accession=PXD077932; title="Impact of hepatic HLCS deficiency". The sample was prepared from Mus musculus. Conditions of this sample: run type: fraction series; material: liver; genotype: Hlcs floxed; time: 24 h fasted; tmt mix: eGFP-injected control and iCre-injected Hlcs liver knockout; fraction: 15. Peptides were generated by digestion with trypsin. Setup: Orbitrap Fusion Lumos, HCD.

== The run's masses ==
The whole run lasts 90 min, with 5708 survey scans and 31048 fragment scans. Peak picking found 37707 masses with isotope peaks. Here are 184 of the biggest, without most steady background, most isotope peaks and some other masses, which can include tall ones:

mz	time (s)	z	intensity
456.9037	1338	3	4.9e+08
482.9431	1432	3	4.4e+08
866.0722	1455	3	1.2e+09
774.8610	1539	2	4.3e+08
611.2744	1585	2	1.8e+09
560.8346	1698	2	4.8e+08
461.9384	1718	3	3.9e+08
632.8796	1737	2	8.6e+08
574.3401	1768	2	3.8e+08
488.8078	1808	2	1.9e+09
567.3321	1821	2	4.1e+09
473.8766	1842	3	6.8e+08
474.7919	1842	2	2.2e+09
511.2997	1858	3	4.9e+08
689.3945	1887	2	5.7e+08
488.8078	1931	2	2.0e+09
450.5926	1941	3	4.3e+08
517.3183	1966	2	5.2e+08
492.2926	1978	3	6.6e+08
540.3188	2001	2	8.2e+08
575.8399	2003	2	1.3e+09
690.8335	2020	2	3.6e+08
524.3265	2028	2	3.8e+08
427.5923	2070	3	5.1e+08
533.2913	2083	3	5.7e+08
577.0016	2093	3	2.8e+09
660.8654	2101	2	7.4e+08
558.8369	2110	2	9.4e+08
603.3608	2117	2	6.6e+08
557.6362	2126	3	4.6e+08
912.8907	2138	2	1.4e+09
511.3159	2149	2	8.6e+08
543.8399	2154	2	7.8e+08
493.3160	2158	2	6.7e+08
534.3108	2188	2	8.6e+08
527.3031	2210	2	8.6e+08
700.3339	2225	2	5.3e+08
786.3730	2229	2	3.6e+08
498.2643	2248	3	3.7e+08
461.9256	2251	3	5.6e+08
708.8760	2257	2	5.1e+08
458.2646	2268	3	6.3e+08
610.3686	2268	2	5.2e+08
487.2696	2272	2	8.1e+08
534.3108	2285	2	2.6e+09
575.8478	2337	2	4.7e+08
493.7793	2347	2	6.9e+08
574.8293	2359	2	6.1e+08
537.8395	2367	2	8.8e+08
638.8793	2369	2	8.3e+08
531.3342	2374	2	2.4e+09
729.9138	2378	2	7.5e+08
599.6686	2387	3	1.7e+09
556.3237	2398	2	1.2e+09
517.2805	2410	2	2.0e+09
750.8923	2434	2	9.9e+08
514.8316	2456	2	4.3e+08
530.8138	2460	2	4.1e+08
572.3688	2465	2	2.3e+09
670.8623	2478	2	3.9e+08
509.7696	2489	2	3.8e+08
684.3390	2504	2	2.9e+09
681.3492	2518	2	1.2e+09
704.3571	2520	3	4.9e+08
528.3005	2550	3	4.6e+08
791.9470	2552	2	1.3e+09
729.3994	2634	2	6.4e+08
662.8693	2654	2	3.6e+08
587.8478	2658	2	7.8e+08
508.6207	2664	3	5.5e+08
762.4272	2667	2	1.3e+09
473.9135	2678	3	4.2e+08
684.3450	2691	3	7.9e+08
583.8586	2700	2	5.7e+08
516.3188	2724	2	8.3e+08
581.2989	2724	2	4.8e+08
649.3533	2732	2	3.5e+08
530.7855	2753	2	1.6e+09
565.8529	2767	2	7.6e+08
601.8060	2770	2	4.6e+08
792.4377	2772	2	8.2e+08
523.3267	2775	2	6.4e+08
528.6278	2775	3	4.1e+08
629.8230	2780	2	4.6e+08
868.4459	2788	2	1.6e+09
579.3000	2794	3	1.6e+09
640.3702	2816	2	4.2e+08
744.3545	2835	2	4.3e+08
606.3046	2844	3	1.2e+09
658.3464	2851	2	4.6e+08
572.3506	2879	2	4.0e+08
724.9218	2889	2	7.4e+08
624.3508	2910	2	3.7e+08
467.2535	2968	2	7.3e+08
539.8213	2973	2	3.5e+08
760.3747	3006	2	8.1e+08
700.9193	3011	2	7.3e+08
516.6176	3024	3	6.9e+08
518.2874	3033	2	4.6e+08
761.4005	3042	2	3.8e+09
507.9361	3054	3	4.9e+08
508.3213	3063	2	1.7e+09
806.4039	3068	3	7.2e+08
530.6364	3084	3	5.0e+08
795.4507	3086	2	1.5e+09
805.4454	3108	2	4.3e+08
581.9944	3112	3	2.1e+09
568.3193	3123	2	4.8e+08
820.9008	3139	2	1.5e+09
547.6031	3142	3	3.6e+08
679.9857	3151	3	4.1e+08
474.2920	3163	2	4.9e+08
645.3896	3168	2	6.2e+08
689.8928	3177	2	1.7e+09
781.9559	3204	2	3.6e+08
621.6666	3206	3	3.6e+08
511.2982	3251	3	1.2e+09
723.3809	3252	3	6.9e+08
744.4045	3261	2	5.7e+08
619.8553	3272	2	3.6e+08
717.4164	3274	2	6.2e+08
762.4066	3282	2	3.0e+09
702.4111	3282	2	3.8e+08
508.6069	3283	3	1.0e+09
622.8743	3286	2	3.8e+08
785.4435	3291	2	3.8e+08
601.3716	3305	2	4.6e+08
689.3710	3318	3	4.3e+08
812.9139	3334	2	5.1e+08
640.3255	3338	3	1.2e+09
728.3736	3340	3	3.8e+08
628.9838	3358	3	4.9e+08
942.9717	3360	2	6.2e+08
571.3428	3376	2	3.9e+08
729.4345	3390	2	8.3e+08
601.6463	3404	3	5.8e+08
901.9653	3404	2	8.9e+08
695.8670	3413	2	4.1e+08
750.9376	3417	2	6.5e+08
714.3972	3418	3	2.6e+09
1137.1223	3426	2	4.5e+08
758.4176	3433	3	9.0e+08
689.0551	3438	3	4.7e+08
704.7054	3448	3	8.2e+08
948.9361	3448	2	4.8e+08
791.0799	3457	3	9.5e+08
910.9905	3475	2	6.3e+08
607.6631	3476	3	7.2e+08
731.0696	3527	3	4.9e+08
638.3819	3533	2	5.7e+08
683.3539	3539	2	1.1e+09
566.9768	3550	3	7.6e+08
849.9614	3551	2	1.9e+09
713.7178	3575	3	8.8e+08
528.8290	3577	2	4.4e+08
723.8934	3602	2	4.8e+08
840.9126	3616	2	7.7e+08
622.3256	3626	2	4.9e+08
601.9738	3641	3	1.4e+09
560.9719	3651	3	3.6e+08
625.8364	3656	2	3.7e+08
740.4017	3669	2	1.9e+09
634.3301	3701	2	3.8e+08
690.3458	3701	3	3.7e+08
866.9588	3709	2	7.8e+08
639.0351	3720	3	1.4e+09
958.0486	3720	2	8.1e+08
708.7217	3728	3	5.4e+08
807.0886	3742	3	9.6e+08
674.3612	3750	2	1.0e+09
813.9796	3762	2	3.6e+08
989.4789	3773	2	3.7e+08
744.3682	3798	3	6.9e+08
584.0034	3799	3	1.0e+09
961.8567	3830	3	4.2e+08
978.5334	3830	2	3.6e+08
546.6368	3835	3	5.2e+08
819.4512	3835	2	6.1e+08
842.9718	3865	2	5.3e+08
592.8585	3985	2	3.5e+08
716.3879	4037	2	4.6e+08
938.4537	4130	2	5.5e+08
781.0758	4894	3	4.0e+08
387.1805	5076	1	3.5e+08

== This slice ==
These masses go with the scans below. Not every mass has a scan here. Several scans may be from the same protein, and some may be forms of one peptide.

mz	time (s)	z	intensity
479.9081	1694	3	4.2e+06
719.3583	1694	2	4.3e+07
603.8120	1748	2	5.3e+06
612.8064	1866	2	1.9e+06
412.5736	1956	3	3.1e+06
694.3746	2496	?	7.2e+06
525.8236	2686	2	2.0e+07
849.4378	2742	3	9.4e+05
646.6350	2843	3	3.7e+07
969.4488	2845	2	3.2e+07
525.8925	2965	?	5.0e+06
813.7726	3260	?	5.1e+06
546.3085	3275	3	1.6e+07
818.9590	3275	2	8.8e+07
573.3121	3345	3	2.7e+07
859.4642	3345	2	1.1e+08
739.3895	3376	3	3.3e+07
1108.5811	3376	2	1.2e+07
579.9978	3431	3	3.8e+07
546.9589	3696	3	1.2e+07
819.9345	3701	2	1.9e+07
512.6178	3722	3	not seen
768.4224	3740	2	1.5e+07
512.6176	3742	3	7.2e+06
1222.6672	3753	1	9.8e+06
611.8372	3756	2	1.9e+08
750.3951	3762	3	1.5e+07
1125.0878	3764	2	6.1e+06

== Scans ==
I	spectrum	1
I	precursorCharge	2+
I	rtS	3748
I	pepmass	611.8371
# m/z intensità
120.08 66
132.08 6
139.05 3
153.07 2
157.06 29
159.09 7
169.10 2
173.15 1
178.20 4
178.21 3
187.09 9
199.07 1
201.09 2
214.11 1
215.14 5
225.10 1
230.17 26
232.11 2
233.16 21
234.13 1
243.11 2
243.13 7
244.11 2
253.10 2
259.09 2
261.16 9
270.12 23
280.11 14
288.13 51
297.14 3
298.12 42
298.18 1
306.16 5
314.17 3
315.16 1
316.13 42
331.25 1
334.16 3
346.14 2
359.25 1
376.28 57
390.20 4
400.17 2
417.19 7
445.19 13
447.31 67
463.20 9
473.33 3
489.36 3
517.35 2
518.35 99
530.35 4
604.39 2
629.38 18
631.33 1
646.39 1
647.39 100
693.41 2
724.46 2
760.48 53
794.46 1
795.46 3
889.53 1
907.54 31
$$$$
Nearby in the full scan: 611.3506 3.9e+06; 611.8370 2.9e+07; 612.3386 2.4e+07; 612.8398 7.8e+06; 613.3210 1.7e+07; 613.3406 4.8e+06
Fragment assignments: 376.28 y1 +K[TMT6plex] | 447.31 y2 +A | 518.35 y3 +A | 647.39 y4 +E | 760.48 y5 +L | 907.54 y6 +F | 316.13 b2 +EW | 463.20 b3 +F | 359.25 y1-NH3 | 629.38 y4-H2O | 889.53 y6-H2O | 298.12 b2-H2O | 445.19 b3-H2O | 288.13 a2 | 201.09 int. EA | 215.14 int. LE-CO | 233.16 int. FL-CO | 243.13 int. LE | 261.16 int. FL | 306.16 int. WF-CO | 314.17 int. LEA | 334.16 int. WF | 390.20 int. FLE | 120.08 imm. F | 159.09 imm. W | 230.17 intact tag
Ranked matches:
- EWFLEAAK[TMT6plex], confident
From: Glucose-6-phosphate isomerase (Gpi, P06745)

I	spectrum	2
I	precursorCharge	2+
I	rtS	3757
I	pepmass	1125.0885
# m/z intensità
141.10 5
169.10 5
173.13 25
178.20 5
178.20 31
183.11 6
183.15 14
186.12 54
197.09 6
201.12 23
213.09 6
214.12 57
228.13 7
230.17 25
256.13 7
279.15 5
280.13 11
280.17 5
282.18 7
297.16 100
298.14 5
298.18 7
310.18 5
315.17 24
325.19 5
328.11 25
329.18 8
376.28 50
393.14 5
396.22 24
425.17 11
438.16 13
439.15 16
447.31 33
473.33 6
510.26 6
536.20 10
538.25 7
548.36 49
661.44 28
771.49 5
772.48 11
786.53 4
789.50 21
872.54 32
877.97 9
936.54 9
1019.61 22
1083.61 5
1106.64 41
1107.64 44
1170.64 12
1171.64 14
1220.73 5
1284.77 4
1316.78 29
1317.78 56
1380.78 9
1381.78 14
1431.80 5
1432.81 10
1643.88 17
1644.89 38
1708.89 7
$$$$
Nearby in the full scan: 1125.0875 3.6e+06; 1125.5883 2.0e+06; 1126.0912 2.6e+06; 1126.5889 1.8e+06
Fragment assignments: 376.28 y1 +K[TMT6plex] | 447.31 y2 +A | 548.36 y3 +T | 661.44 y4 +L | 789.50 y5 +Q | 936.54 y6 +M[Oxidation] | 1083.61 y7 +F | 1170.64 y8 +S | 1380.78 y10 +PI | 214.12 b2 +NV | 315.17 b3 +T | 771.49 y5-H2O | 772.48 y5-NH3 | 872.54 y6-CH4SO | 1019.61 y7-CH4SO | 1106.64 y8-CH4SO | 1316.78 y10-CH4SO | 1431.80 y11-CH4SO | 1643.88 y13-CH4SO | 197.09 b2-NH3 | 297.16 b3-H2O | 298.14 b3-NH3 | 396.22 b4-H2O | 186.12 a2 | 173.13 int. VT-CO | 183.11 int. VT-H2O | 201.12 int. VT | 213.09 int. PD | 228.13 int. VQ | 280.17 int. PIS-H2O | 298.18 int. PIS | 325.19 int. VQP | 328.11 int. PDD | 329.18 int. TVQ | 425.17 int. PDDP | 538.25 int. PDDPI | 230.17 intact tag | 1107.64 y8-CH4SO 13C | 1171.64 y8 13C | 1381.78 y10 13C
Ranked matches:
- NVTVQPDDPISFM[Oxidation]QLTAK[TMT6plex], confident
From: Coatomer subunit beta (Copb1, Q9JIF7)

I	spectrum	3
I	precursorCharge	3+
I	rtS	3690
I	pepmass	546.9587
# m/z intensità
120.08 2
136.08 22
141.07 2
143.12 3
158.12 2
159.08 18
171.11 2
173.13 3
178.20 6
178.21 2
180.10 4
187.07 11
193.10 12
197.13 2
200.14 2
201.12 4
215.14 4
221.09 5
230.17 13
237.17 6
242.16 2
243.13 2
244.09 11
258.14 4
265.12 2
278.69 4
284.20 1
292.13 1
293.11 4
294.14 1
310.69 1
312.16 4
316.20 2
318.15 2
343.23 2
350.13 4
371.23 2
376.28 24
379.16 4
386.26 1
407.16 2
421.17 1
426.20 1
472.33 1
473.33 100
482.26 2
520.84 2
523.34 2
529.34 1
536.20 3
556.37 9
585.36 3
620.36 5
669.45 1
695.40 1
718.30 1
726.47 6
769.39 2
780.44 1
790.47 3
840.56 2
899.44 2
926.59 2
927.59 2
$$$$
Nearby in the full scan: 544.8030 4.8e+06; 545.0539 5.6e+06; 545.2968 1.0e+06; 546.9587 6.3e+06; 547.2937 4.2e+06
Fragment assignments: 376.28 y1 +K[TMT6plex] | 473.33 y2 +P | 237.17 y2^2 | 620.36 y3 +M[Oxidation] | 310.69 y3^2 | 790.47 y5 +GL | 187.07 b2 +DA | 244.09 b3 +G | 407.16 b4 +Y | 536.20 b5 +E | 556.37 y3-CH4SO | 278.69 y3-CH4SO^2 | 669.45 y4-CH4SO | 726.47 y5-CH4SO | 926.59 y7-CH4SO | 718.30 b7-H2O | 159.08 a2 | 379.16 a4 | 143.12 int. LG-CO | 171.11 int. LG | 173.13 int. IS-CO | 193.10 int. GY-CO | 201.12 int. IS | 215.14 int. EI-CO | 221.09 int. GY | 243.13 int. EI | 258.14 int. SLG | 265.12 int. YE-CO | 284.20 int. LGL | 292.13 int. AGY | 293.11 int. YE | 318.15 int. GLM[Oxidation] | 350.13 int. GYE | 371.23 int. ISLG | 421.17 int. AGYE | 136.08 imm. Y | 230.17 intact tag
Ranked matches:
- DAGYEISLGLM[Oxidation]PK[TMT6plex], confident
From: Alpha-aminoadipic semialdehyde synthase, mitochondrial (Aass, Q99K67)

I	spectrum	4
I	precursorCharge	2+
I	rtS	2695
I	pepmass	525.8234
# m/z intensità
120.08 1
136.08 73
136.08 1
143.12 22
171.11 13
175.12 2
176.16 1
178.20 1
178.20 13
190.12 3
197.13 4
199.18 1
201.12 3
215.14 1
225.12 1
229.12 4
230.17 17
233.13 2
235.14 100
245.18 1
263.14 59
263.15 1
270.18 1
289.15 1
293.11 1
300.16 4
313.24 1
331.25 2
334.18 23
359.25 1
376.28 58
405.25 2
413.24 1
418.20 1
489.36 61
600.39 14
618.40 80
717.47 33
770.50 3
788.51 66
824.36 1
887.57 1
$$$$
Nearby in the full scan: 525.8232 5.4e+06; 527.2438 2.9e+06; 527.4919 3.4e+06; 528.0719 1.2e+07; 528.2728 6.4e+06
Fragment assignments: 376.28 y1 +K[TMT6plex] | 489.36 y2 +L | 618.40 y3 +E | 717.47 y4 +V | 788.51 y5 +A | 887.57 y6 +V | 263.14 b2 +YV | 334.18 b3 +A | 359.25 y1-NH3 | 600.39 y3-H2O | 770.50 y5-H2O | 235.14 a2 | 143.12 int. VA-CO | 171.11 int. VA | 201.12 int. VE-CO | 229.12 int. VE | 270.18 int. VAV | 300.16 int. AVE | 413.24 int. AVEL | 136.08 imm. Y | 230.17 intact tag
Ranked matches:
- YVAVELK[TMT6plex], confident
From: Protein canopy homolog 3 (Cnpy3, Q9DAU1)

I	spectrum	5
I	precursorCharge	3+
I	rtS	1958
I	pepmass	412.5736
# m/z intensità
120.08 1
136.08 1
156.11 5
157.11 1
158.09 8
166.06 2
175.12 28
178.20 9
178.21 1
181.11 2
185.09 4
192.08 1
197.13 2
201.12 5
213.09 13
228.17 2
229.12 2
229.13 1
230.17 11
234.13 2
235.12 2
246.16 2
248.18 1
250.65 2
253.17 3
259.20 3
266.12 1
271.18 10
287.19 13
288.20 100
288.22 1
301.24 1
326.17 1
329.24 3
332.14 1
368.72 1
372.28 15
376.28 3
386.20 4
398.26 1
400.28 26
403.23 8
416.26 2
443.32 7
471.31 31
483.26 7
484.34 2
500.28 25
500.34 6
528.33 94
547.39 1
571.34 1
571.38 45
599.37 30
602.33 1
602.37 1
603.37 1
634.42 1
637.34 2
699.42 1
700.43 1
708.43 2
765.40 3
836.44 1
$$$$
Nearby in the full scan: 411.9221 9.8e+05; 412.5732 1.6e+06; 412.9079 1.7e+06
Fragment assignments: 175.12 y1 +R | 288.20 y2 +L | 403.23 y3 +D | 500.28 y4 +P | 250.65 y4^2 | 637.34 y5 +H | 765.40 y7 +GA | 836.44 y8 +A | 287.19 b1 +[TMT6plex]-G | 400.28 b2 +L | 471.31 b3 +A | 528.33 b4 +G | 599.37 b5 +A | 368.72 b6^2 +H | 157.11 y1-H2O | 158.09 y1-NH3 | 271.18 y2-NH3 | 386.20 y3-NH3 | 483.26 y4-NH3 | 259.20 a1 | 372.28 a2 | 443.32 a3 | 500.34 a4 | 571.38 a5 | 185.09 int. PD-CO | 201.12 int. DL-CO | 213.09 int. PD | 229.12 int. DL | 235.12 int. HP | 266.12 int. GAH | 326.17 int. PDL | 230.17 intact tag
Ranked matches:
- [TMT6plex]-GLAGAHPDLR, confident
From: CCAAT/enhancer-binding protein alpha (Cebpa, P53566)

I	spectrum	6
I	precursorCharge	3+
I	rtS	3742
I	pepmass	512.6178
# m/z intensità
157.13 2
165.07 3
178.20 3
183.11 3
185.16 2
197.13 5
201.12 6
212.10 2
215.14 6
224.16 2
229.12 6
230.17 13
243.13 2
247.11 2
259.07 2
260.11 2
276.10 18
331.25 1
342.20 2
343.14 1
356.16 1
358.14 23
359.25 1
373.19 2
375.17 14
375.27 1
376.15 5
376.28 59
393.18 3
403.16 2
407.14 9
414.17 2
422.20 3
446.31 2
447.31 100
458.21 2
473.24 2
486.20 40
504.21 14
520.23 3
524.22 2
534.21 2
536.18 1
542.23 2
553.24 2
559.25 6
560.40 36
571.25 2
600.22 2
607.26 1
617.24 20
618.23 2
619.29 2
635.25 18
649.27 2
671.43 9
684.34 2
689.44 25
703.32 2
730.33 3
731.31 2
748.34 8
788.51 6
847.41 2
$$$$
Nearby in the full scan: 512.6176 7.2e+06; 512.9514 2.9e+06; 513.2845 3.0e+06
Fragment assignments: 376.28 y1 +K[TMT6plex] | 447.31 y2 +A | 224.16 y2^2 | 560.40 y3 +L | 689.44 y4 +E | 788.51 y5 +V | 229.12 b2 +EV | 376.15 b3 +M[Oxidation] | 504.21 b4 +Q | 635.25 b5 +M | 748.34 b6 +L | 847.41 b7 +V | 359.25 y1-NH3 | 671.43 y4-H2O | 358.14 b3-H2O | 486.20 b4-H2O | 571.25 b5-CH4SO | 617.24 b5-H2O | 618.23 b5-NH3 | 684.34 b6-CH4SO | 730.33 b6-H2O | 731.31 b6-NH3 | 201.12 a2 | 607.26 a5 | 215.14 int. EL-CO | 243.13 int. EL | 247.11 int. VM[Oxidation] | 260.11 int. QM | 276.10 int. M[Oxidation]Q | 342.20 int. LVE | 373.19 int. QML | 375.17 int. VM[Oxidation]Q | 407.14 int. M[Oxidation]QM | 473.24 int. MLVE | 520.23 int. M[Oxidation]QML | 230.17 intact tag
Ranked matches:
- EVM[Oxidation]QMLVELAK[TMT6plex], confident
From: Glucose-6-phosphate isomerase (Gpi, P06745)

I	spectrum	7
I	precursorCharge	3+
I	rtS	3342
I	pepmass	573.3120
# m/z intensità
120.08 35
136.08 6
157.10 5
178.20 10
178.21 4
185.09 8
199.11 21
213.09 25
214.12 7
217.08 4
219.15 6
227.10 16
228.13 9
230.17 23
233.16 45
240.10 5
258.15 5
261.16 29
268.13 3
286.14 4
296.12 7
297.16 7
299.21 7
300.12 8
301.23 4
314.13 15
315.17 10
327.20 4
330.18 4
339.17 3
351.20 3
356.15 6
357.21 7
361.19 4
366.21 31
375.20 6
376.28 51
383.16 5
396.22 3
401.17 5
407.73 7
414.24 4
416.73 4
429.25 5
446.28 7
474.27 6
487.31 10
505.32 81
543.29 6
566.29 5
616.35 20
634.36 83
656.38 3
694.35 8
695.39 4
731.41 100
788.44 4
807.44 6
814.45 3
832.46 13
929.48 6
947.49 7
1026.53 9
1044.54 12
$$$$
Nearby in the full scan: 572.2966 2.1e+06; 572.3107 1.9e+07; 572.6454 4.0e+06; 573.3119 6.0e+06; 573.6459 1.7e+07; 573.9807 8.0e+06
Fragment assignments: 376.28 y1 +K[TMT6plex] | 505.32 y2 +E | 634.36 y3 +E | 731.41 y4 +P | 366.21 y4^2 | 832.46 y5 +T | 416.73 y5^2 | 947.49 y6 +D | 1044.54 y7 +P | 566.29 y8^2 +S | 261.16 b2 +IF | 474.27 b5 +VGG | 487.31 y2-H2O | 616.35 y3-H2O | 357.21 y4-H2O^2 | 814.45 y5-H2O | 407.73 y5-H2O^2 | 929.48 y6-H2O | 1026.53 y7-H2O | 656.38 b7-H2O | 233.16 a2 | 446.28 a5 | 157.10 int. VG | 185.09 int. SP | 199.11 int. TP | 213.09 int. PD | 214.12 int. VGG | 217.08 int. DT | 227.10 int. PE | 228.13 int. GGL | 258.15 int. GLS | 296.12 int. PDT-H2O | 300.12 int. SPD | 314.13 int. PDT | 315.17 int. GGLS | 327.20 int. VGGL | 356.15 int. PEE | 361.19 int. FVGG | 401.17 int. SPDT | 120.08 imm. F | 230.17 intact tag
Ranked matches:
- IFVGGLSPDTPEEK[TMT6plex], confident
From: Isoform 3 of Heterogeneous nuclear ribonucleoprotein D0 (Hnrnpd, Q60668-3) (or a close relative)

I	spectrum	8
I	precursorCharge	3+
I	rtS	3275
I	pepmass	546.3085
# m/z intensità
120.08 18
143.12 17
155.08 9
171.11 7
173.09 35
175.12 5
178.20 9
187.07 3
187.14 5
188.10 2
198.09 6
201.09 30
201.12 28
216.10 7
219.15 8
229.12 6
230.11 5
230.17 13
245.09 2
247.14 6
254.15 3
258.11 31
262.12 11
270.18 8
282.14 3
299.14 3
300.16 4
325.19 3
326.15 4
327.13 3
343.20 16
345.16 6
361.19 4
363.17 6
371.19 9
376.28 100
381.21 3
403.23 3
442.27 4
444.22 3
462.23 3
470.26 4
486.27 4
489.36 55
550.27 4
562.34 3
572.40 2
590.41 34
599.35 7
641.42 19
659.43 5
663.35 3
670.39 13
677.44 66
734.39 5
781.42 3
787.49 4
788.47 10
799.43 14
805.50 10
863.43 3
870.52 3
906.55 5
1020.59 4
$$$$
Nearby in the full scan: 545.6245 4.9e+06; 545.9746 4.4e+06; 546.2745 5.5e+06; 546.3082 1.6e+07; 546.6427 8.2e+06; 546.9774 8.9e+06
Fragment assignments: 376.28 y1 +K[TMT6plex] | 489.36 y2 +I | 590.41 y3 +T | 677.44 y4 +S | 805.50 y5 +Q | 906.55 y6 +T | 1020.59 y7 +N | 201.09 b2 +AE | 258.11 b3 +G | 371.19 b4 +I | 470.26 b5 +V | 572.40 y3-H2O | 659.43 y4-H2O | 787.49 y5-H2O | 788.47 y5-NH3 | 173.09 a2 | 230.11 a3 | 343.20 a4 | 442.27 a5 | 143.12 int. GI-CO | 171.11 int. GI | 187.07 int. EG | 188.10 int. NT-CO | 198.09 int. NT-H2O | 216.10 int. NT | 219.15 int. VF-CO | 247.14 int. VF | 262.12 int. FN | 270.18 int. GIV | 282.14 int. EGI-H2O | 300.16 int. EGI | 345.16 int. FNT-H2O | 361.19 int. VFN | 363.17 int. FNT | 462.23 int. VFNT | 120.08 imm. F | 230.17 intact tag
Ranked matches:
- AEGIVFNTQSTIK[TMT6plex], confident
From: Alpha-aminoadipic semialdehyde synthase, mitochondrial (Aass, Q99K67)

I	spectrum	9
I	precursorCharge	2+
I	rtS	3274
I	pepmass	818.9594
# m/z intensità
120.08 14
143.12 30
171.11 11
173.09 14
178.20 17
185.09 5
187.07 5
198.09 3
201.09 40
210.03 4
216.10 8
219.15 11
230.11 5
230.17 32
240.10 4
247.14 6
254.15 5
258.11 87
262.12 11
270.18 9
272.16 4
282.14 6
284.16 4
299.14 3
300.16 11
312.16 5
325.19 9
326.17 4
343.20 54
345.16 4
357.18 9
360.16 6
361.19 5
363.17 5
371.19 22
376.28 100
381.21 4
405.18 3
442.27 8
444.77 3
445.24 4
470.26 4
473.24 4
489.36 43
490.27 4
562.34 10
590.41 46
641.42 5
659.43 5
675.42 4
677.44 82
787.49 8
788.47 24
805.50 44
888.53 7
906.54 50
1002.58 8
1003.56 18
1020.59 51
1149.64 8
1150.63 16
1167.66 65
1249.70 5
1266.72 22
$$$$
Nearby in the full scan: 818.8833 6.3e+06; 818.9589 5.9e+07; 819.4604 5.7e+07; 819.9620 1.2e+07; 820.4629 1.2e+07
The same neutral mass as scan 8, in a different charge state and at about the same time. The peaks in common include that scan's b5, y1, y2, y3, y4, y5, y6 and y7.
Fragment assignments: 376.28 y1 +K[TMT6plex] | 489.36 y2 +I | 590.41 y3 +T | 677.44 y4 +S | 805.50 y5 +Q | 906.54 y6 +T | 1020.59 y7 +N | 1167.66 y8 +F | 1266.72 y9 +V | 201.09 b2 +AE | 258.11 b3 +G | 371.19 b4 +I | 470.26 b5 +V | 659.43 y4-H2O | 787.49 y5-H2O | 788.47 y5-NH3 | 888.53 y6-H2O | 444.77 y6-H2O^2 | 1002.58 y7-H2O | 1003.56 y7-NH3 | 1149.64 y8-H2O | 1150.63 y8-NH3 | 1249.70 y9-NH3 | 240.10 b3-H2O | 173.09 a2 | 230.11 a3 | 343.20 a4 | 442.27 a5 | 143.12 int. GI-CO | 171.11 int. GI | 187.07 int. EG | 198.09 int. NT-H2O | 216.10 int. NT | 219.15 int. VF-CO | 247.14 int. VF | 262.12 int. FN | 270.18 int. GIV | 282.14 int. EGI-H2O | 300.16 int. EGI | 345.16 int. FNT-H2O | 361.19 int. VFN | 363.17 int. FNT | 120.08 imm. F | 230.17 intact tag
Ranked matches:
- AEGIVFNTQSTIK[TMT6plex], confident
From: Alpha-aminoadipic semialdehyde synthase, mitochondrial (Aass, Q99K67)

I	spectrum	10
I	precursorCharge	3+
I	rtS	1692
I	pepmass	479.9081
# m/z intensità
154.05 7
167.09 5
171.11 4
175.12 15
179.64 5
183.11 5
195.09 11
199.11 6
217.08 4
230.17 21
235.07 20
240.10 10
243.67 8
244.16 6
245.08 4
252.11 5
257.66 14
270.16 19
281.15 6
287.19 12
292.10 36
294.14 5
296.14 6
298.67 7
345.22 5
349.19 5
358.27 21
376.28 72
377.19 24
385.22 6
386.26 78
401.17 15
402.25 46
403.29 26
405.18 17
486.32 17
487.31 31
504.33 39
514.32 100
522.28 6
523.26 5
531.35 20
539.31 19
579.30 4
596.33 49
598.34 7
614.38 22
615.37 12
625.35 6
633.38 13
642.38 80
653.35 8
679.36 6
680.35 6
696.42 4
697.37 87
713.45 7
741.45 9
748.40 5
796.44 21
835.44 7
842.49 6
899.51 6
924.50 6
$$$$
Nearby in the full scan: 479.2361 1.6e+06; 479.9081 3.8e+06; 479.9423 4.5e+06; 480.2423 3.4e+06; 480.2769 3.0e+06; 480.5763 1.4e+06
Fragment assignments: 376.28 y1 +K[TMT6plex] | 504.33 y2 +Q | 633.38 y3 +E | 748.40 y4 +D | 835.44 y5 +S | 235.07 b2 +SM[Oxidation] | 292.10 b3 +G | 405.18 b4 +L | 358.27 y1-H2O | 486.32 y2-H2O | 487.31 y2-NH3 | 244.16 y2-NH3^2 | 615.37 y3-H2O | 377.19 a4 | 401.17 int. PTSD | 230.17 intact tag
Ranked matches:
- SM[Oxidation]GLPTSDEQK[TMT6plex], confident
From: Nuclear migration protein nudC (Nudc, O35685)

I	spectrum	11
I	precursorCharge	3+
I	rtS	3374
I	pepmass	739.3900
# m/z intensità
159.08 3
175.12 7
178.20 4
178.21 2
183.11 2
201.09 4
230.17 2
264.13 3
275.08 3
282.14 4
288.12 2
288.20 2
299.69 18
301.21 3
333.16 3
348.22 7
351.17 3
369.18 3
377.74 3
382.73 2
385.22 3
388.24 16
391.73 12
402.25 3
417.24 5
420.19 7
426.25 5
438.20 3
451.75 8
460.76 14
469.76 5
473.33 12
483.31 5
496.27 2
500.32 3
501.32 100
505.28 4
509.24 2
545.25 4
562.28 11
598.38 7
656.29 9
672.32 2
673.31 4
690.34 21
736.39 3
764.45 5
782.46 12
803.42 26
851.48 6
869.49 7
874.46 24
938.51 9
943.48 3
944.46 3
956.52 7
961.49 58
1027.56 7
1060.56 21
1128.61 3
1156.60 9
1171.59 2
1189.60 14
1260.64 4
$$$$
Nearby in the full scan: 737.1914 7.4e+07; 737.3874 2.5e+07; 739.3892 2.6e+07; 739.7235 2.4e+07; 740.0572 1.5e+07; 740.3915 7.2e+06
Fragment assignments: 175.12 y1 +R | 288.20 y2 +I | 402.25 y3 +N | 562.28 y4 +C[Carbamidomethyl] | 690.34 y5 +Q | 803.42 y6 +I | 874.46 y7 +A | 961.49 y8 +S | 1060.56 y9 +V | 1189.60 y10 +E | 1260.64 y11 +A | 301.21 b1 +[TMT6plex]-A | 388.24 b2 +S | 501.32 b3 +L | 598.38 b4 +P | 782.46 b6 +PS | 869.49 b7 +S | 956.52 b8 +S | 1027.56 b9 +A | 1156.60 b10 +E | 385.22 y3-NH3 | 545.25 y4-NH3 | 673.31 y5-NH3 | 943.48 y8-H2O | 944.46 y8-NH3 | 1171.59 y10-H2O | 483.31 b3-H2O | 764.45 b6-H2O | 851.48 b7-H2O | 938.51 b8-H2O | 473.33 a3 | 1128.61 a10 | 159.08 int. SA | 201.09 int. AE | 264.13 int. PPS-H2O | 275.08 int. C[Carbamidomethyl]N | 282.14 int. PPS | 288.12 int. SAE | 369.18 int. PPSS | 230.17 intact tag
Ranked matches:
- [TMT6plex]-ASLPPSSSAEVSAIQC[Carbamidomethyl]NIR, confident
From: Peroxisomal trans-2-enoyl-CoA reductase (Pecr, Q99MZ7)

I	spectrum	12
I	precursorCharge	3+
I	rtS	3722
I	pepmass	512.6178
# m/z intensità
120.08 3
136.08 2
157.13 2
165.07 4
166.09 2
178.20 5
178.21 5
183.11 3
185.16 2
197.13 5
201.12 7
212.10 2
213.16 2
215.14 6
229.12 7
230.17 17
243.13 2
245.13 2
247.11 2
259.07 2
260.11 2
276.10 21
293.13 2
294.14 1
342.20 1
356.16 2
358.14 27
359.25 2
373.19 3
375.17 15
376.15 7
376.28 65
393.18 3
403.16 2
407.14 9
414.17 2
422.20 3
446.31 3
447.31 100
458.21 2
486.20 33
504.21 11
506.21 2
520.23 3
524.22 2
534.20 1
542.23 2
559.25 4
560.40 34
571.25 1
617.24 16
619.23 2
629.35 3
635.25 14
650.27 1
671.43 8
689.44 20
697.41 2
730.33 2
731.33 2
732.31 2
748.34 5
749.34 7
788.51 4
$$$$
Same precursor as scan 6 and at about the same time. The peaks in common include that scan's b4, b5, b6, y1, y2, y3, y4 and y5.
Fragment assignments: 376.28 y1 +K[TMT6plex] | 447.31 y2 +A | 560.40 y3 +L | 689.44 y4 +E | 788.51 y5 +V | 229.12 b2 +EV | 376.15 b3 +M[Oxidation] | 504.21 b4 +Q | 635.25 b5 +M | 748.34 b6 +L | 359.25 y1-NH3 | 671.43 y4-H2O | 358.14 b3-H2O | 486.20 b4-H2O | 571.25 b5-CH4SO | 617.24 b5-H2O | 730.33 b6-H2O | 201.12 a2 | 185.16 int. LV-CO | 213.16 int. LV | 215.14 int. EL-CO | 243.13 int. EL | 245.13 int. ML | 247.11 int. VM[Oxidation] | 260.11 int. QM | 276.10 int. M[Oxidation]Q | 342.20 int. LVE | 373.19 int. QML | 375.17 int. VM[Oxidation]Q | 407.14 int. M[Oxidation]QM | 506.21 int. VM[Oxidation]QM | 520.23 int. M[Oxidation]QML | 230.17 intact tag
Ranked matches:
- EVM[Oxidation]QMLVELAK[TMT6plex], confident
From: Glucose-6-phosphate isomerase (Gpi, P06745)

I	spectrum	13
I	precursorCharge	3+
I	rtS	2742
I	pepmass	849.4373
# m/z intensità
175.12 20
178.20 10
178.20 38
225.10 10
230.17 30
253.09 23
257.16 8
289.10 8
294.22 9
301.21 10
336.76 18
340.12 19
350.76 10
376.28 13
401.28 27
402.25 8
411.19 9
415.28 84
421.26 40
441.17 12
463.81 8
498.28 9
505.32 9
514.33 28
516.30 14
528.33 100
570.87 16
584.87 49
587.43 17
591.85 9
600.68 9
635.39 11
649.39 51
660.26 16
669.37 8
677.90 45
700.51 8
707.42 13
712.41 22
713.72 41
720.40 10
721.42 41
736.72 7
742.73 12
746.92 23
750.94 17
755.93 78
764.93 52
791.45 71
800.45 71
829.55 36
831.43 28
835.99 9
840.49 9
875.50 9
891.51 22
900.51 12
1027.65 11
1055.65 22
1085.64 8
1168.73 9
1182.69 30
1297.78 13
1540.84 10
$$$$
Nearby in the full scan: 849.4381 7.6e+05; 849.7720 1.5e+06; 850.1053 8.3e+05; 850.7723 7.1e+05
Fragment assignments: 660.26 y6 | 587.43 b1 +[TMT6plex]-K[TMT6plex] | 294.22 b1^2 | 700.51 b2 +I | 350.76 b2^2 | 829.55 b3 +E | 415.28 b3^2 | 463.81 b4^2 +P | 1055.65 b5 +E | 528.33 b5^2 | 1168.73 b6 +L | 584.87 b6^2 | 1297.78 b7 +E | 649.39 b7^2 | 677.90 b8^2 +G | 721.42 b9^2 +S | 764.93 b10^2 +S | 800.45 b11^2 +A | 900.51 b13^2 +VT | 712.41 b9-H2O^2 | 755.93 b10-H2O^2 | 791.45 b11-H2O^2 | 891.51 b13-H2O^2 | 1027.65 a5 | 225.10 int. SH | 253.09 int. HD | 340.12 int. SHD | 441.17 int. TSHD | 230.17 intact tag
Ranked matches:
- [TMT6plex]-K[TMT6plex]IEPELEGSSAVTSHDSSTN, confident
From: Glucose-6-phosphate isomerase (Gpi, P06745)

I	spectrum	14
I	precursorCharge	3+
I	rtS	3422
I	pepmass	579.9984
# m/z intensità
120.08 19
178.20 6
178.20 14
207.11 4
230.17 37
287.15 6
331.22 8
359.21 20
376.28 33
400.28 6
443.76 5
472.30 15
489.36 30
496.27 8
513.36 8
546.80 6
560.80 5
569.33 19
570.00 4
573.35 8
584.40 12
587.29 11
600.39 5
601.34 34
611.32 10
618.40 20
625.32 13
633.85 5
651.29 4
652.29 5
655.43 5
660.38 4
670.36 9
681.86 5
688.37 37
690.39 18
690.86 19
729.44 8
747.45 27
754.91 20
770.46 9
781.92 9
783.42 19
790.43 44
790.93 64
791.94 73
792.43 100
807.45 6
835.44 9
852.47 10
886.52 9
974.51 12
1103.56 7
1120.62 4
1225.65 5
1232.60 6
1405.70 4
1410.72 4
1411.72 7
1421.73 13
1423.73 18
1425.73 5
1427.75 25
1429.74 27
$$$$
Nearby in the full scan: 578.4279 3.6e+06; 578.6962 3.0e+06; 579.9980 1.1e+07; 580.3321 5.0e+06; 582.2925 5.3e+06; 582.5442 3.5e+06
Fragment assignments: 376.28 y1 +K[TMT6plex] | 489.36 y2 +L | 618.40 y3 +E | 747.45 y4 +E | 569.33 y7^2 +SFR | 633.85 y8^2 +E | 690.39 y9^2 +L | 359.21 b1 +[TMT6plex]-E | 472.30 b2 +L | 601.34 b3 +E | 688.37 b4 +S | 835.44 b5 +F | 496.27 b6^2 +R | 560.80 b7^2 +E | 625.32 b8^2 +E | 681.86 b9^2 +L | 600.39 y3-H2O | 729.44 y4-H2O | 886.52 y5-NH3 | 443.76 y5-NH3^2 | 1120.62 y7-NH3 | 670.36 b4-H2O | 974.51 b6-NH3 | 1103.56 b7-NH3 | 1232.60 b8-NH3 | 331.22 a1 | 573.35 a3 | 660.38 a4 | 807.45 a5 | 120.08 imm. F | 230.17 intact tag
Ranked matches:
- [TMT6plex]-ELESFREELK[TMT6plex], confident
From: Alpha-2-macroglobulin receptor-associated protein (Lrpap1, P55302)
Likely also present: [TMT6plex]-GILAADESVGTM[Oxidation]GNR (3+), giving 400.28 b2 | 513.36 b3 | 584.40 b4 | 651.29 y6 | 655.43 b5 | 770.46 b6

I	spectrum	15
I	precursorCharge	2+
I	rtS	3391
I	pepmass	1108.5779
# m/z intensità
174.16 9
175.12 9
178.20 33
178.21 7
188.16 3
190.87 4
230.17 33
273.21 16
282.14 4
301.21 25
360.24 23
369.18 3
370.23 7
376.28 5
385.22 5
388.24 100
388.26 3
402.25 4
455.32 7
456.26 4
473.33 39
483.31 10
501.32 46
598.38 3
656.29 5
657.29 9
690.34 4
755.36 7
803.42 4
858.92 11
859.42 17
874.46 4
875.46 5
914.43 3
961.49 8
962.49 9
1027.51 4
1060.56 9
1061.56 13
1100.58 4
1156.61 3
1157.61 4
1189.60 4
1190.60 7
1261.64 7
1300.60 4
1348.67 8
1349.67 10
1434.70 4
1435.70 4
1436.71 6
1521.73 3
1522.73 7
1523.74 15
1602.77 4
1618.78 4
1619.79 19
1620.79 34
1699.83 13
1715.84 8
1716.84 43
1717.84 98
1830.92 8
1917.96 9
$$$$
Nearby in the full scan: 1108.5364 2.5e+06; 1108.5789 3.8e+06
The same neutral mass as scan 11, at another charge and at about the same time. Shared peaks include scan 11's y1, y3, y5, y6, y7, y8, y9 and y10.
Fragment assignments: 175.12 y1 +R | 402.25 y3 +NI | 690.34 y5 +QC[Carbamidomethyl] | 803.42 y6 +I | 874.46 y7 +A | 961.49 y8 +S | 1060.56 y9 +V | 1189.60 y10 +E | 1434.70 y13 +SSA | 1521.73 y14 +S | 1618.78 y15 +P | 1715.84 y16 +P | 301.21 b1 +[TMT6plex]-A | 388.24 b2 +S | 501.32 b3 +L | 598.38 b4 +P | 1156.61 b10 | 385.22 y3-NH3 | 370.23 b2-H2O | 483.31 b3-H2O | 273.21 a1 | 360.24 a2 | 473.33 a3 | 282.14 int. PPS | 369.18 int. PPSS | 230.17 intact tag | 962.49 y8 13C | 1157.61 b10 13C | 1435.70 y13 13C | 1436.71 y13 13C2
Ranked matches:
- [TMT6plex]-ASLPPSSSAEVSAIQC[Carbamidomethyl]NIR, confident
From: Peroxisomal trans-2-enoyl-CoA reductase (Pecr, Q99MZ7)

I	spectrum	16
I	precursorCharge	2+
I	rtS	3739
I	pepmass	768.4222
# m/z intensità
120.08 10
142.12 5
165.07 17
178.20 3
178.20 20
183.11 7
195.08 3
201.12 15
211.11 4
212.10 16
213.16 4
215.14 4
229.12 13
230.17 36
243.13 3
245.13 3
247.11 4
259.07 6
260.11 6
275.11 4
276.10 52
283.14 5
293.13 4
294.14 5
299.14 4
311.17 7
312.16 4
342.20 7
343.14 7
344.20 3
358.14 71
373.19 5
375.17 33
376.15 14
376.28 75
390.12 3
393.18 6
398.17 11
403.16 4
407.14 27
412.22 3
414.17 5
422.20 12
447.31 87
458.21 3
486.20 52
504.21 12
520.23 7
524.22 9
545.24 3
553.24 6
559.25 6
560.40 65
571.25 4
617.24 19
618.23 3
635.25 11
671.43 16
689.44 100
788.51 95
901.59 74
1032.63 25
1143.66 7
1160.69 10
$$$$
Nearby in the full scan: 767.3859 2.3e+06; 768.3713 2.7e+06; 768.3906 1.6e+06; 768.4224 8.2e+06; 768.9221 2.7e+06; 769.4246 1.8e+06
The same neutral mass as scan 6, at another charge and at about the same time. The peaks in common include scan 6's b3, b4, b5, y1, y2, y3, y4 and y5.
Fragment assignments: 376.28 y1 +K[TMT6plex] | 447.31 y2 +A | 560.40 y3 +L | 689.44 y4 +E | 788.51 y5 +V | 901.59 y6 +L | 1032.63 y7 +M | 1160.69 y8 +Q | 229.12 b2 +EV | 376.15 b3 +M[Oxidation] | 504.21 b4 +Q | 635.25 b5 +M | 671.43 y4-H2O | 1143.66 y8-NH3 | 211.11 b2-H2O | 312.16 b3-CH4SO | 358.14 b3-H2O | 486.20 b4-H2O | 571.25 b5-CH4SO | 617.24 b5-H2O | 618.23 b5-NH3 | 201.12 a2 | 213.16 int. LV | 215.14 int. EL-CO | 243.13 int. EL | 245.13 int. ML | 247.11 int. VM[Oxidation] | 260.11 int. QM | 276.10 int. M[Oxidation]Q | 342.20 int. LVE | 344.20 int. MLV | 373.19 int. QML | 375.17 int. VM[Oxidation]Q | 407.14 int. M[Oxidation]QM | 520.23 int. M[Oxidation]QML | 230.17 intact tag
Ranked matches:
- EVM[Oxidation]QMLVELAK[TMT6plex], confident
From: Glucose-6-phosphate isomerase (Gpi, P06745)

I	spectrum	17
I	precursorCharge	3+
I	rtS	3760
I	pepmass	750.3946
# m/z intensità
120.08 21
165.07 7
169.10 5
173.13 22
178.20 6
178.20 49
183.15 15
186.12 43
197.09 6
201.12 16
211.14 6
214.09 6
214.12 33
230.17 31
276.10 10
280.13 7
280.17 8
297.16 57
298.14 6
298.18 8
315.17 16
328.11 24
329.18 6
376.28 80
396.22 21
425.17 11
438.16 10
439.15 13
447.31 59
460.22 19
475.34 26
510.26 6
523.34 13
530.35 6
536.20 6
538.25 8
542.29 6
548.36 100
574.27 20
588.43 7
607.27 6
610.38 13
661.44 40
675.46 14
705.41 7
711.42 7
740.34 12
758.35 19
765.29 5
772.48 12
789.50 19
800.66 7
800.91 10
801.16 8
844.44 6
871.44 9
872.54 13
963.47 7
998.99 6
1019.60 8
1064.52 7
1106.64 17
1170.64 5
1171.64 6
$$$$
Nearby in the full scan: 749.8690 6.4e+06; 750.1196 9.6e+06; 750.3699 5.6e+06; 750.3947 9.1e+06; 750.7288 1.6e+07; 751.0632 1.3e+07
The same neutral mass as scan 2, in a different charge state and at about the same time. The peaks in common include that scan's b2, b3, y1, y2, y3, y4, y5 and y8.
Fragment assignments: 376.28 y1 +K[TMT6plex] | 447.31 y2 +A | 548.36 y3 +T | 661.44 y4 +L | 789.50 y5 +Q | 1170.64 y8 +SFM[Oxidation] | 214.12 b2 +NV | 315.17 b3 +T | 542.29 b5 +VQ | 530.35 y3-H2O | 772.48 y5-NH3 | 872.54 y6-CH4SO | 1019.60 y7-CH4SO | 1106.64 y8-CH4SO | 197.09 b2-NH3 | 297.16 b3-H2O | 298.14 b3-NH3 | 396.22 b4-H2O | 186.12 a2 | 173.13 int. VT-CO | 183.15 int. PI-CO | 201.12 int. VT | 211.14 int. PI | 276.10 int. M[Oxidation]Q | 280.17 int. PIS-H2O | 298.18 int. PIS | 328.11 int. PDD | 329.18 int. TVQ | 425.17 int. PDDP | 538.25 int. PDDPI | 120.08 imm. F | 230.17 intact tag | 1171.64 y8 13C
Ranked matches:
- NVTVQPDDPISFM[Oxidation]QLTAK[TMT6plex], confident
From: Coatomer subunit beta (Copb1, Q9JIF7)

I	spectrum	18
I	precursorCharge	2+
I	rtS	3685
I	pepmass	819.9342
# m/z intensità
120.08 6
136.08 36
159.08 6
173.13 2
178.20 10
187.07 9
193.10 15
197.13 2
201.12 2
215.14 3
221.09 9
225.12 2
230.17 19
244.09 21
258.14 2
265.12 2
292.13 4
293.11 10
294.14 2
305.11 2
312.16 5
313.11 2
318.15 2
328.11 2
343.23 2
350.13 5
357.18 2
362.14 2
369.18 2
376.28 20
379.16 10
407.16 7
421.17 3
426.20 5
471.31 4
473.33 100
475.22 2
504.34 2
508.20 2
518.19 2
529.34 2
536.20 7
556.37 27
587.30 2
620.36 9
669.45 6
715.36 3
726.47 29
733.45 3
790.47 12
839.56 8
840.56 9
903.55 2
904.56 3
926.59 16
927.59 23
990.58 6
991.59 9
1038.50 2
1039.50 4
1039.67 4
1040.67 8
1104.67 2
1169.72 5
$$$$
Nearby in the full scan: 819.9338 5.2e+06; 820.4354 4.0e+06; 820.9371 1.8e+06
The same neutral mass as scan 3, at another charge and at about the same time. Recurring here: scan 3's b2, b3, b4, b5, y1, y2, y3 and y5.
Fragment assignments: 376.28 y1 +K[TMT6plex] | 473.33 y2 +P | 620.36 y3 +M[Oxidation] | 733.45 y4 +L | 790.47 y5 +G | 903.55 y6 +L | 990.58 y7 +S | 187.07 b2 +DA | 244.09 b3 +G | 407.16 b4 +Y | 536.20 b5 +E | 556.37 y3-CH4SO | 669.45 y4-CH4SO | 726.47 y5-CH4SO | 839.56 y6-CH4SO | 926.59 y7-CH4SO | 1039.67 y8-CH4SO | 518.19 b5-H2O | 159.08 a2 | 379.16 a4 | 508.20 a5 | 173.13 int. IS-CO | 193.10 int. GY-CO | 201.12 int. IS | 221.09 int. GY | 258.14 int. SLG | 265.12 int. YE-CO | 292.13 int. AGY | 293.11 int. YE | 318.15 int. GLM[Oxidation] | 350.13 int. GYE | 421.17 int. AGYE | 136.08 imm. Y | 230.17 intact tag
Ranked matches:
- DAGYEISLGLM[Oxidation]PK[TMT6plex], confident
From: Alpha-aminoadipic semialdehyde synthase, mitochondrial (Aass, Q99K67)

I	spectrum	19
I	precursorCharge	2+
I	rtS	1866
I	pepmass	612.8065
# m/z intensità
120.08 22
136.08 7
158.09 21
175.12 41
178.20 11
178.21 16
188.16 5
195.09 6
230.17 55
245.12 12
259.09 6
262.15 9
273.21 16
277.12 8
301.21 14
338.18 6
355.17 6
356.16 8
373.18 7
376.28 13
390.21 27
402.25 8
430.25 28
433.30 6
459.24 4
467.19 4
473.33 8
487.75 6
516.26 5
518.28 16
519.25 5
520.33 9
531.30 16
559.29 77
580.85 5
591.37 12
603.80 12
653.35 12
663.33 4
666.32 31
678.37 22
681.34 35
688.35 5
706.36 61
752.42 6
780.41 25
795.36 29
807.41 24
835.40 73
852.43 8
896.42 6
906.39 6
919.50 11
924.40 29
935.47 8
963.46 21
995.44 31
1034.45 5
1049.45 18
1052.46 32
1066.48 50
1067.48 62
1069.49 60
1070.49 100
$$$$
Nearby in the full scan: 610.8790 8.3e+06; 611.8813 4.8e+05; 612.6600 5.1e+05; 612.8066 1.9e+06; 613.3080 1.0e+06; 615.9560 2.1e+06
Fragment assignments: 175.12 y1 +R | 262.15 y2 +S | 390.21 y3 +Q | 519.25 y4 +E | 666.32 y5 +F | 795.36 y6 +E | 924.40 y7 +E | 301.21 b1 +[TMT6plex]-A | 430.25 b2 +E | 559.29 b3 +E | 706.36 b4 +F | 835.40 b5 +E | 963.46 b6 +Q | 158.09 y1-NH3 | 245.12 y2-NH3 | 373.18 y3-NH3 | 906.39 y7-H2O | 688.35 b4-H2O | 273.21 a1 | 402.25 a2 | 531.30 a3 | 678.37 a4 | 807.41 a5 | 935.47 a6 | 603.80 precursor-H2O^2 | 259.09 int. EE | 277.12 int. EF | 120.08 imm. F | 230.17 intact tag
Ranked matches:
- [TMT6plex]-AEEFEQSR, confident
From: Stonin-1 (Ston1, Q8CDJ8)

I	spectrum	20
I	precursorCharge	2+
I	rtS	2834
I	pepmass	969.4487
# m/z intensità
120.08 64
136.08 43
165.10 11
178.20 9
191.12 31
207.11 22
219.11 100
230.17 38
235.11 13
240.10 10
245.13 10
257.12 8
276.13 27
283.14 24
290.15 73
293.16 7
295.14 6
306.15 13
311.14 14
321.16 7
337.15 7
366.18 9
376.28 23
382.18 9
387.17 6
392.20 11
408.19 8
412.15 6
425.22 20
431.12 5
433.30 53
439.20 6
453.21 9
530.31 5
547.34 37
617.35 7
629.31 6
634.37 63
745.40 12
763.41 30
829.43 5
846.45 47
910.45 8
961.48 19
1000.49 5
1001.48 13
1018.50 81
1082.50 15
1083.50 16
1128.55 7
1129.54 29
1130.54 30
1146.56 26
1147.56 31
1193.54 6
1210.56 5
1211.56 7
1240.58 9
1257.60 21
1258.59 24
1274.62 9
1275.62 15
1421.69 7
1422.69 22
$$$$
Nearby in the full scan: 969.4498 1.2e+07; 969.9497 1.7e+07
Fragment assignments: 376.28 y1 +K[TMT6plex] | 433.30 y2 +G | 547.34 y3 +N | 634.37 y4 +S | 763.41 y5 +E | 910.45 y6 +M[Oxidation] | 1082.50 y8 +GD | 1210.56 y9 +Q | 219.11 b2 +FA | 290.15 b3 +A | 453.21 b4 +Y | 530.31 y3-NH3 | 617.35 y4-NH3 | 745.40 y5-H2O | 846.45 y6-CH4SO | 961.48 y7-CH4SO | 1018.50 y8-CH4SO | 1146.56 y9-CH4SO | 1193.54 y9-NH3 | 1274.62 y10-CH4SO | 1421.69 y11-CH4SO | 191.12 a2 | 425.22 a4 | 207.11 int. AY-CO | 235.11 int. AY | 257.12 int. QQ | 276.13 int. FQ | 283.14 int. YF-CO | 306.15 int. AAY | 311.14 int. YF | 382.18 int. AYF | 439.20 int. YFQ | 120.08 imm. F | 136.08 imm. Y | 230.17 intact tag | 1083.50 y8 13C | 1147.56 y9-CH4SO 13C | 1211.56 y9 13C
Ranked matches:
- FAAYFQQGDM[Oxidation]ESNGK[TMT6plex], confident
From: Glucose-6-phosphate isomerase (Gpi, P06745)

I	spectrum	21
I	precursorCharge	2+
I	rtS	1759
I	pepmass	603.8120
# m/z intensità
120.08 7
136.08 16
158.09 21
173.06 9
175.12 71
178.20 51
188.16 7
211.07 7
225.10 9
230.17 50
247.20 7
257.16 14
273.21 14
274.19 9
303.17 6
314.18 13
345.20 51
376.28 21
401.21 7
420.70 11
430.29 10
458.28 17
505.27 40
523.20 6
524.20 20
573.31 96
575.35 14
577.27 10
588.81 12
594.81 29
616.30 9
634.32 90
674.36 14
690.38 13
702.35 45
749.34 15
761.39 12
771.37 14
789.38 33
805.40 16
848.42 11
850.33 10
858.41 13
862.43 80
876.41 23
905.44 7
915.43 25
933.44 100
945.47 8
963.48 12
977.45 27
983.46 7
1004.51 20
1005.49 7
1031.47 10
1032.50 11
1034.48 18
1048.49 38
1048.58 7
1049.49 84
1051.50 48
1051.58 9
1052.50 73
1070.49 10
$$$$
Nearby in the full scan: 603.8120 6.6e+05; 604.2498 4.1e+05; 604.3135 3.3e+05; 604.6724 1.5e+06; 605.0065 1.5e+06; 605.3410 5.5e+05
Fragment assignments: 175.12 y1 +R | 274.19 y2 +V | 505.27 y5 +SSG | 634.32 y6 +E | 749.34 y7 +D | 862.43 y8 +L | 345.20 b1 +[TMT6plex]-D | 458.28 b2 +L | 573.31 b3 +D | 702.35 b4 +E | 789.38 b5 +S | 876.41 b6 +S | 933.44 b7 +G | 1032.50 b8 +V | 158.09 y1-NH3 | 257.16 y2-NH3 | 314.18 y3-NH3 | 401.21 y4-NH3 | 616.30 y6-H2O | 771.37 b5-H2O | 858.41 b6-H2O | 915.43 b7-H2O | 430.29 a2 | 674.36 a4 | 761.39 a5 | 848.42 a6 | 905.44 a7 | 1004.51 a8 | 594.81 precursor-H2O^2 | 230.17 intact tag
Ranked matches:
- [TMT6plex]-DLDESSGVR, confident
From: E3 ubiquitin-protein ligase KCMF1 (Kcmf1, Q80UY2)

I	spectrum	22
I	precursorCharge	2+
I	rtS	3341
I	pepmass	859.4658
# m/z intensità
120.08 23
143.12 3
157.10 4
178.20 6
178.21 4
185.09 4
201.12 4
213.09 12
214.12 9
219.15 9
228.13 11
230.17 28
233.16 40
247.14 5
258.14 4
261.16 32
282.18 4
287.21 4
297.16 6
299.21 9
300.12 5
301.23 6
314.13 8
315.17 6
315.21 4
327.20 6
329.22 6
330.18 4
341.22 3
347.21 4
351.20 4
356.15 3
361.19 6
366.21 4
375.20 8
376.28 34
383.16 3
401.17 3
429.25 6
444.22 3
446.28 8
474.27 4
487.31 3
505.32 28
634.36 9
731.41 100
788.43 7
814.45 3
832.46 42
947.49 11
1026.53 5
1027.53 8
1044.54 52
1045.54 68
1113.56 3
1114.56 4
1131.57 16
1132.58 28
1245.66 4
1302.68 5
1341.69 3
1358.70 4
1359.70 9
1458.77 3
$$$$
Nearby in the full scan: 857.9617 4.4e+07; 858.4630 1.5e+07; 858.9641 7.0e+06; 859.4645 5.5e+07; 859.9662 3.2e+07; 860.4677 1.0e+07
Same neutral mass as scan 7, at another charge and at about the same time. Shared peaks include that scan's b5, y1, y2, y3, y4, y5, y6 and y7.
Fragment assignments: 376.28 y1 +K[TMT6plex] | 505.32 y2 +E | 634.36 y3 +E | 731.41 y4 +P | 832.46 y5 +T | 947.49 y6 +D | 1044.54 y7 +P | 1131.57 y8 +S | 1358.70 y11 +GGL | 261.16 b2 +IF | 474.27 b5 +VGG | 487.31 y2-H2O | 814.45 y5-H2O | 1026.53 y7-H2O | 1113.56 y8-H2O | 233.16 a2 | 446.28 a5 | 157.10 int. VG | 185.09 int. SP | 201.12 int. LS | 213.09 int. PD | 214.12 int. VGG | 219.15 int. FV-CO | 228.13 int. GGL | 247.14 int. FV | 258.14 int. GLS | 300.12 int. SPD | 314.13 int. PDT | 315.17 int. GGLS | 327.20 int. VGGL | 356.15 int. PEE | 361.19 int. FVGG | 401.17 int. SPDT | 120.08 imm. F | 230.17 intact tag | 1114.56 y8-H2O 13C
Ranked matches:
- IFVGGLSPDTPEEK[TMT6plex], confident
From: Isoform 3 of Heterogeneous nuclear ribonucleoprotein D0 (Hnrnpd, Q60668-3) (or a close relative)

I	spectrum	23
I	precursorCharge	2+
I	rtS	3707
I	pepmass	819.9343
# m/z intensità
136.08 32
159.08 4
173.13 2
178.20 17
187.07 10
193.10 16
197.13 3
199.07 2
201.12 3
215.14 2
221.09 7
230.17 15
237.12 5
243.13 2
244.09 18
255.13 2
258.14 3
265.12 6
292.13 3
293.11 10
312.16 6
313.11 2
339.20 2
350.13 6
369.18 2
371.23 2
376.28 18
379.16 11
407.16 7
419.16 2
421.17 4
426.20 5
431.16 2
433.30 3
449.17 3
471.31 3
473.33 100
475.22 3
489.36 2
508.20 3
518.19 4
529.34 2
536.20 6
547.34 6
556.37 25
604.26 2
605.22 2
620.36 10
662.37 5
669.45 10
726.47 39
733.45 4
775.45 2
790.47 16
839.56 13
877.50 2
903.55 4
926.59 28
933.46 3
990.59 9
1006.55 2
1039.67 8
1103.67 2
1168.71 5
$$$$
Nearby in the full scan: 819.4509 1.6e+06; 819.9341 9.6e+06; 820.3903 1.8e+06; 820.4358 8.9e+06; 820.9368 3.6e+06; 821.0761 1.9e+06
Same precursor as scan 18 and at about the same time. Shared peaks include that scan's b5, y1, y2, y3, y4, y5, y6 and y7.
Fragment assignments: 376.28 y1 +K[TMT6plex] | 473.33 y2 +P | 620.36 y3 +M[Oxidation] | 733.45 y4 +L | 790.47 y5 +G | 903.55 y6 +L | 990.59 y7 +S | 1103.67 y8 +I | 187.07 b2 +DA | 244.09 b3 +G | 407.16 b4 +Y | 536.20 b5 +E | 556.37 y3-CH4SO | 669.45 y4-CH4SO | 726.47 y5-CH4SO | 839.56 y6-CH4SO | 926.59 y7-CH4SO | 1039.67 y8-CH4SO | 1168.71 y9-CH4SO | 518.19 b5-H2O | 159.08 a2 | 379.16 a4 | 508.20 a5 | 173.13 int. IS-CO | 193.10 int. GY-CO | 201.12 int. IS | 215.14 int. EI-CO | 221.09 int. GY | 243.13 int. EI | 258.14 int. SLG | 265.12 int. YE-CO | 292.13 int. AGY | 293.11 int. YE | 350.13 int. GYE | 371.23 int. ISLG | 421.17 int. AGYE | 136.08 imm. Y | 230.17 intact tag
Ranked matches:
- DAGYEISLGLM[Oxidation]PK[TMT6plex], confident
From: Alpha-aminoadipic semialdehyde synthase, mitochondrial (Aass, Q99K67)

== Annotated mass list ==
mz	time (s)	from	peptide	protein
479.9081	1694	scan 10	SM[Oxidation]GLPTSDEQK[TMT6plex]	Nudc
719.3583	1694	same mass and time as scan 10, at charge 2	SM[Oxidation]GLPTSDEQK[TMT6plex]	Nudc
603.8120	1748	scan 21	[TMT6plex]-DLDESSGVR	Kcmf1
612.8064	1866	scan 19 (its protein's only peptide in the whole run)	[TMT6plex]-AEEFEQSR	Ston1 (rests on one peptide)
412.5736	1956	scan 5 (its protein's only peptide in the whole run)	[TMT6plex]-GLAGAHPDLR	Cebpa (rests on one peptide)
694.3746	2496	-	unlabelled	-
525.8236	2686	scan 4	YVAVELK[TMT6plex]	Cnpy3
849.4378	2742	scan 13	[TMT6plex]-K[TMT6plex]IEPELEGSSAVTSHDSSTN	Gpi
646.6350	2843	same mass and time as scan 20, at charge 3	FAAYFQQGDM[Oxidation]ESNGK[TMT6plex]	Gpi
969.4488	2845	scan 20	FAAYFQQGDM[Oxidation]ESNGK[TMT6plex]	Gpi
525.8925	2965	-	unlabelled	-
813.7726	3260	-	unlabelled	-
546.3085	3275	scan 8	AEGIVFNTQSTIK[TMT6plex]	Aass
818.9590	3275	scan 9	AEGIVFNTQSTIK[TMT6plex]	Aass
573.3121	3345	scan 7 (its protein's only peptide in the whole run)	IFVGGLSPDTPEEK[TMT6plex]	Hnrnpd (or a close relative) (rests on one peptide)
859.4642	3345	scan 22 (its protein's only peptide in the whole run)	IFVGGLSPDTPEEK[TMT6plex]	Hnrnpd (or a close relative) (rests on one peptide)
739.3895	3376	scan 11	[TMT6plex]-ASLPPSSSAEVSAIQC[Carbamidomethyl]NIR	Pecr
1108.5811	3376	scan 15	[TMT6plex]-ASLPPSSSAEVSAIQC[Carbamidomethyl]NIR	Pecr
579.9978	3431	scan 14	[TMT6plex]-ELESFREELK[TMT6plex]	Lrpap1
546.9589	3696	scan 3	DAGYEISLGLM[Oxidation]PK[TMT6plex]	Aass
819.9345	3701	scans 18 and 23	DAGYEISLGLM[Oxidation]PK[TMT6plex]	Aass
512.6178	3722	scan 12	EVM[Oxidation]QMLVELAK[TMT6plex]	Gpi
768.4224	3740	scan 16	EVM[Oxidation]QMLVELAK[TMT6plex]	Gpi
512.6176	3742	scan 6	EVM[Oxidation]QMLVELAK[TMT6plex]	Gpi
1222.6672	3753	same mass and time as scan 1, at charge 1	EWFLEAAK[TMT6plex]	Gpi
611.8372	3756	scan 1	EWFLEAAK[TMT6plex]	Gpi
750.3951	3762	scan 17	NVTVQPDDPISFM[Oxidation]QLTAK[TMT6plex]	Copb1
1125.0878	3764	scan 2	NVTVQPDDPISFM[Oxidation]QLTAK[TMT6plex]	Copb1

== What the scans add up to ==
- Scans 1, 6, 12, 13, 16 and 20: 4 peptides of Glucose-6-phosphate isomerase (Gpi, P06745). These scans cover residues 63-73, 227-234, 348-362 and 524-543 of its 558 residues.
- Scans 3, 8, 9, 18 and 23: 2 peptides of Alpha-aminoadipic semialdehyde synthase, mitochondrial (Aass, Q99K67). These scans cover residues 200-212 and 913-925 of its 926 residues.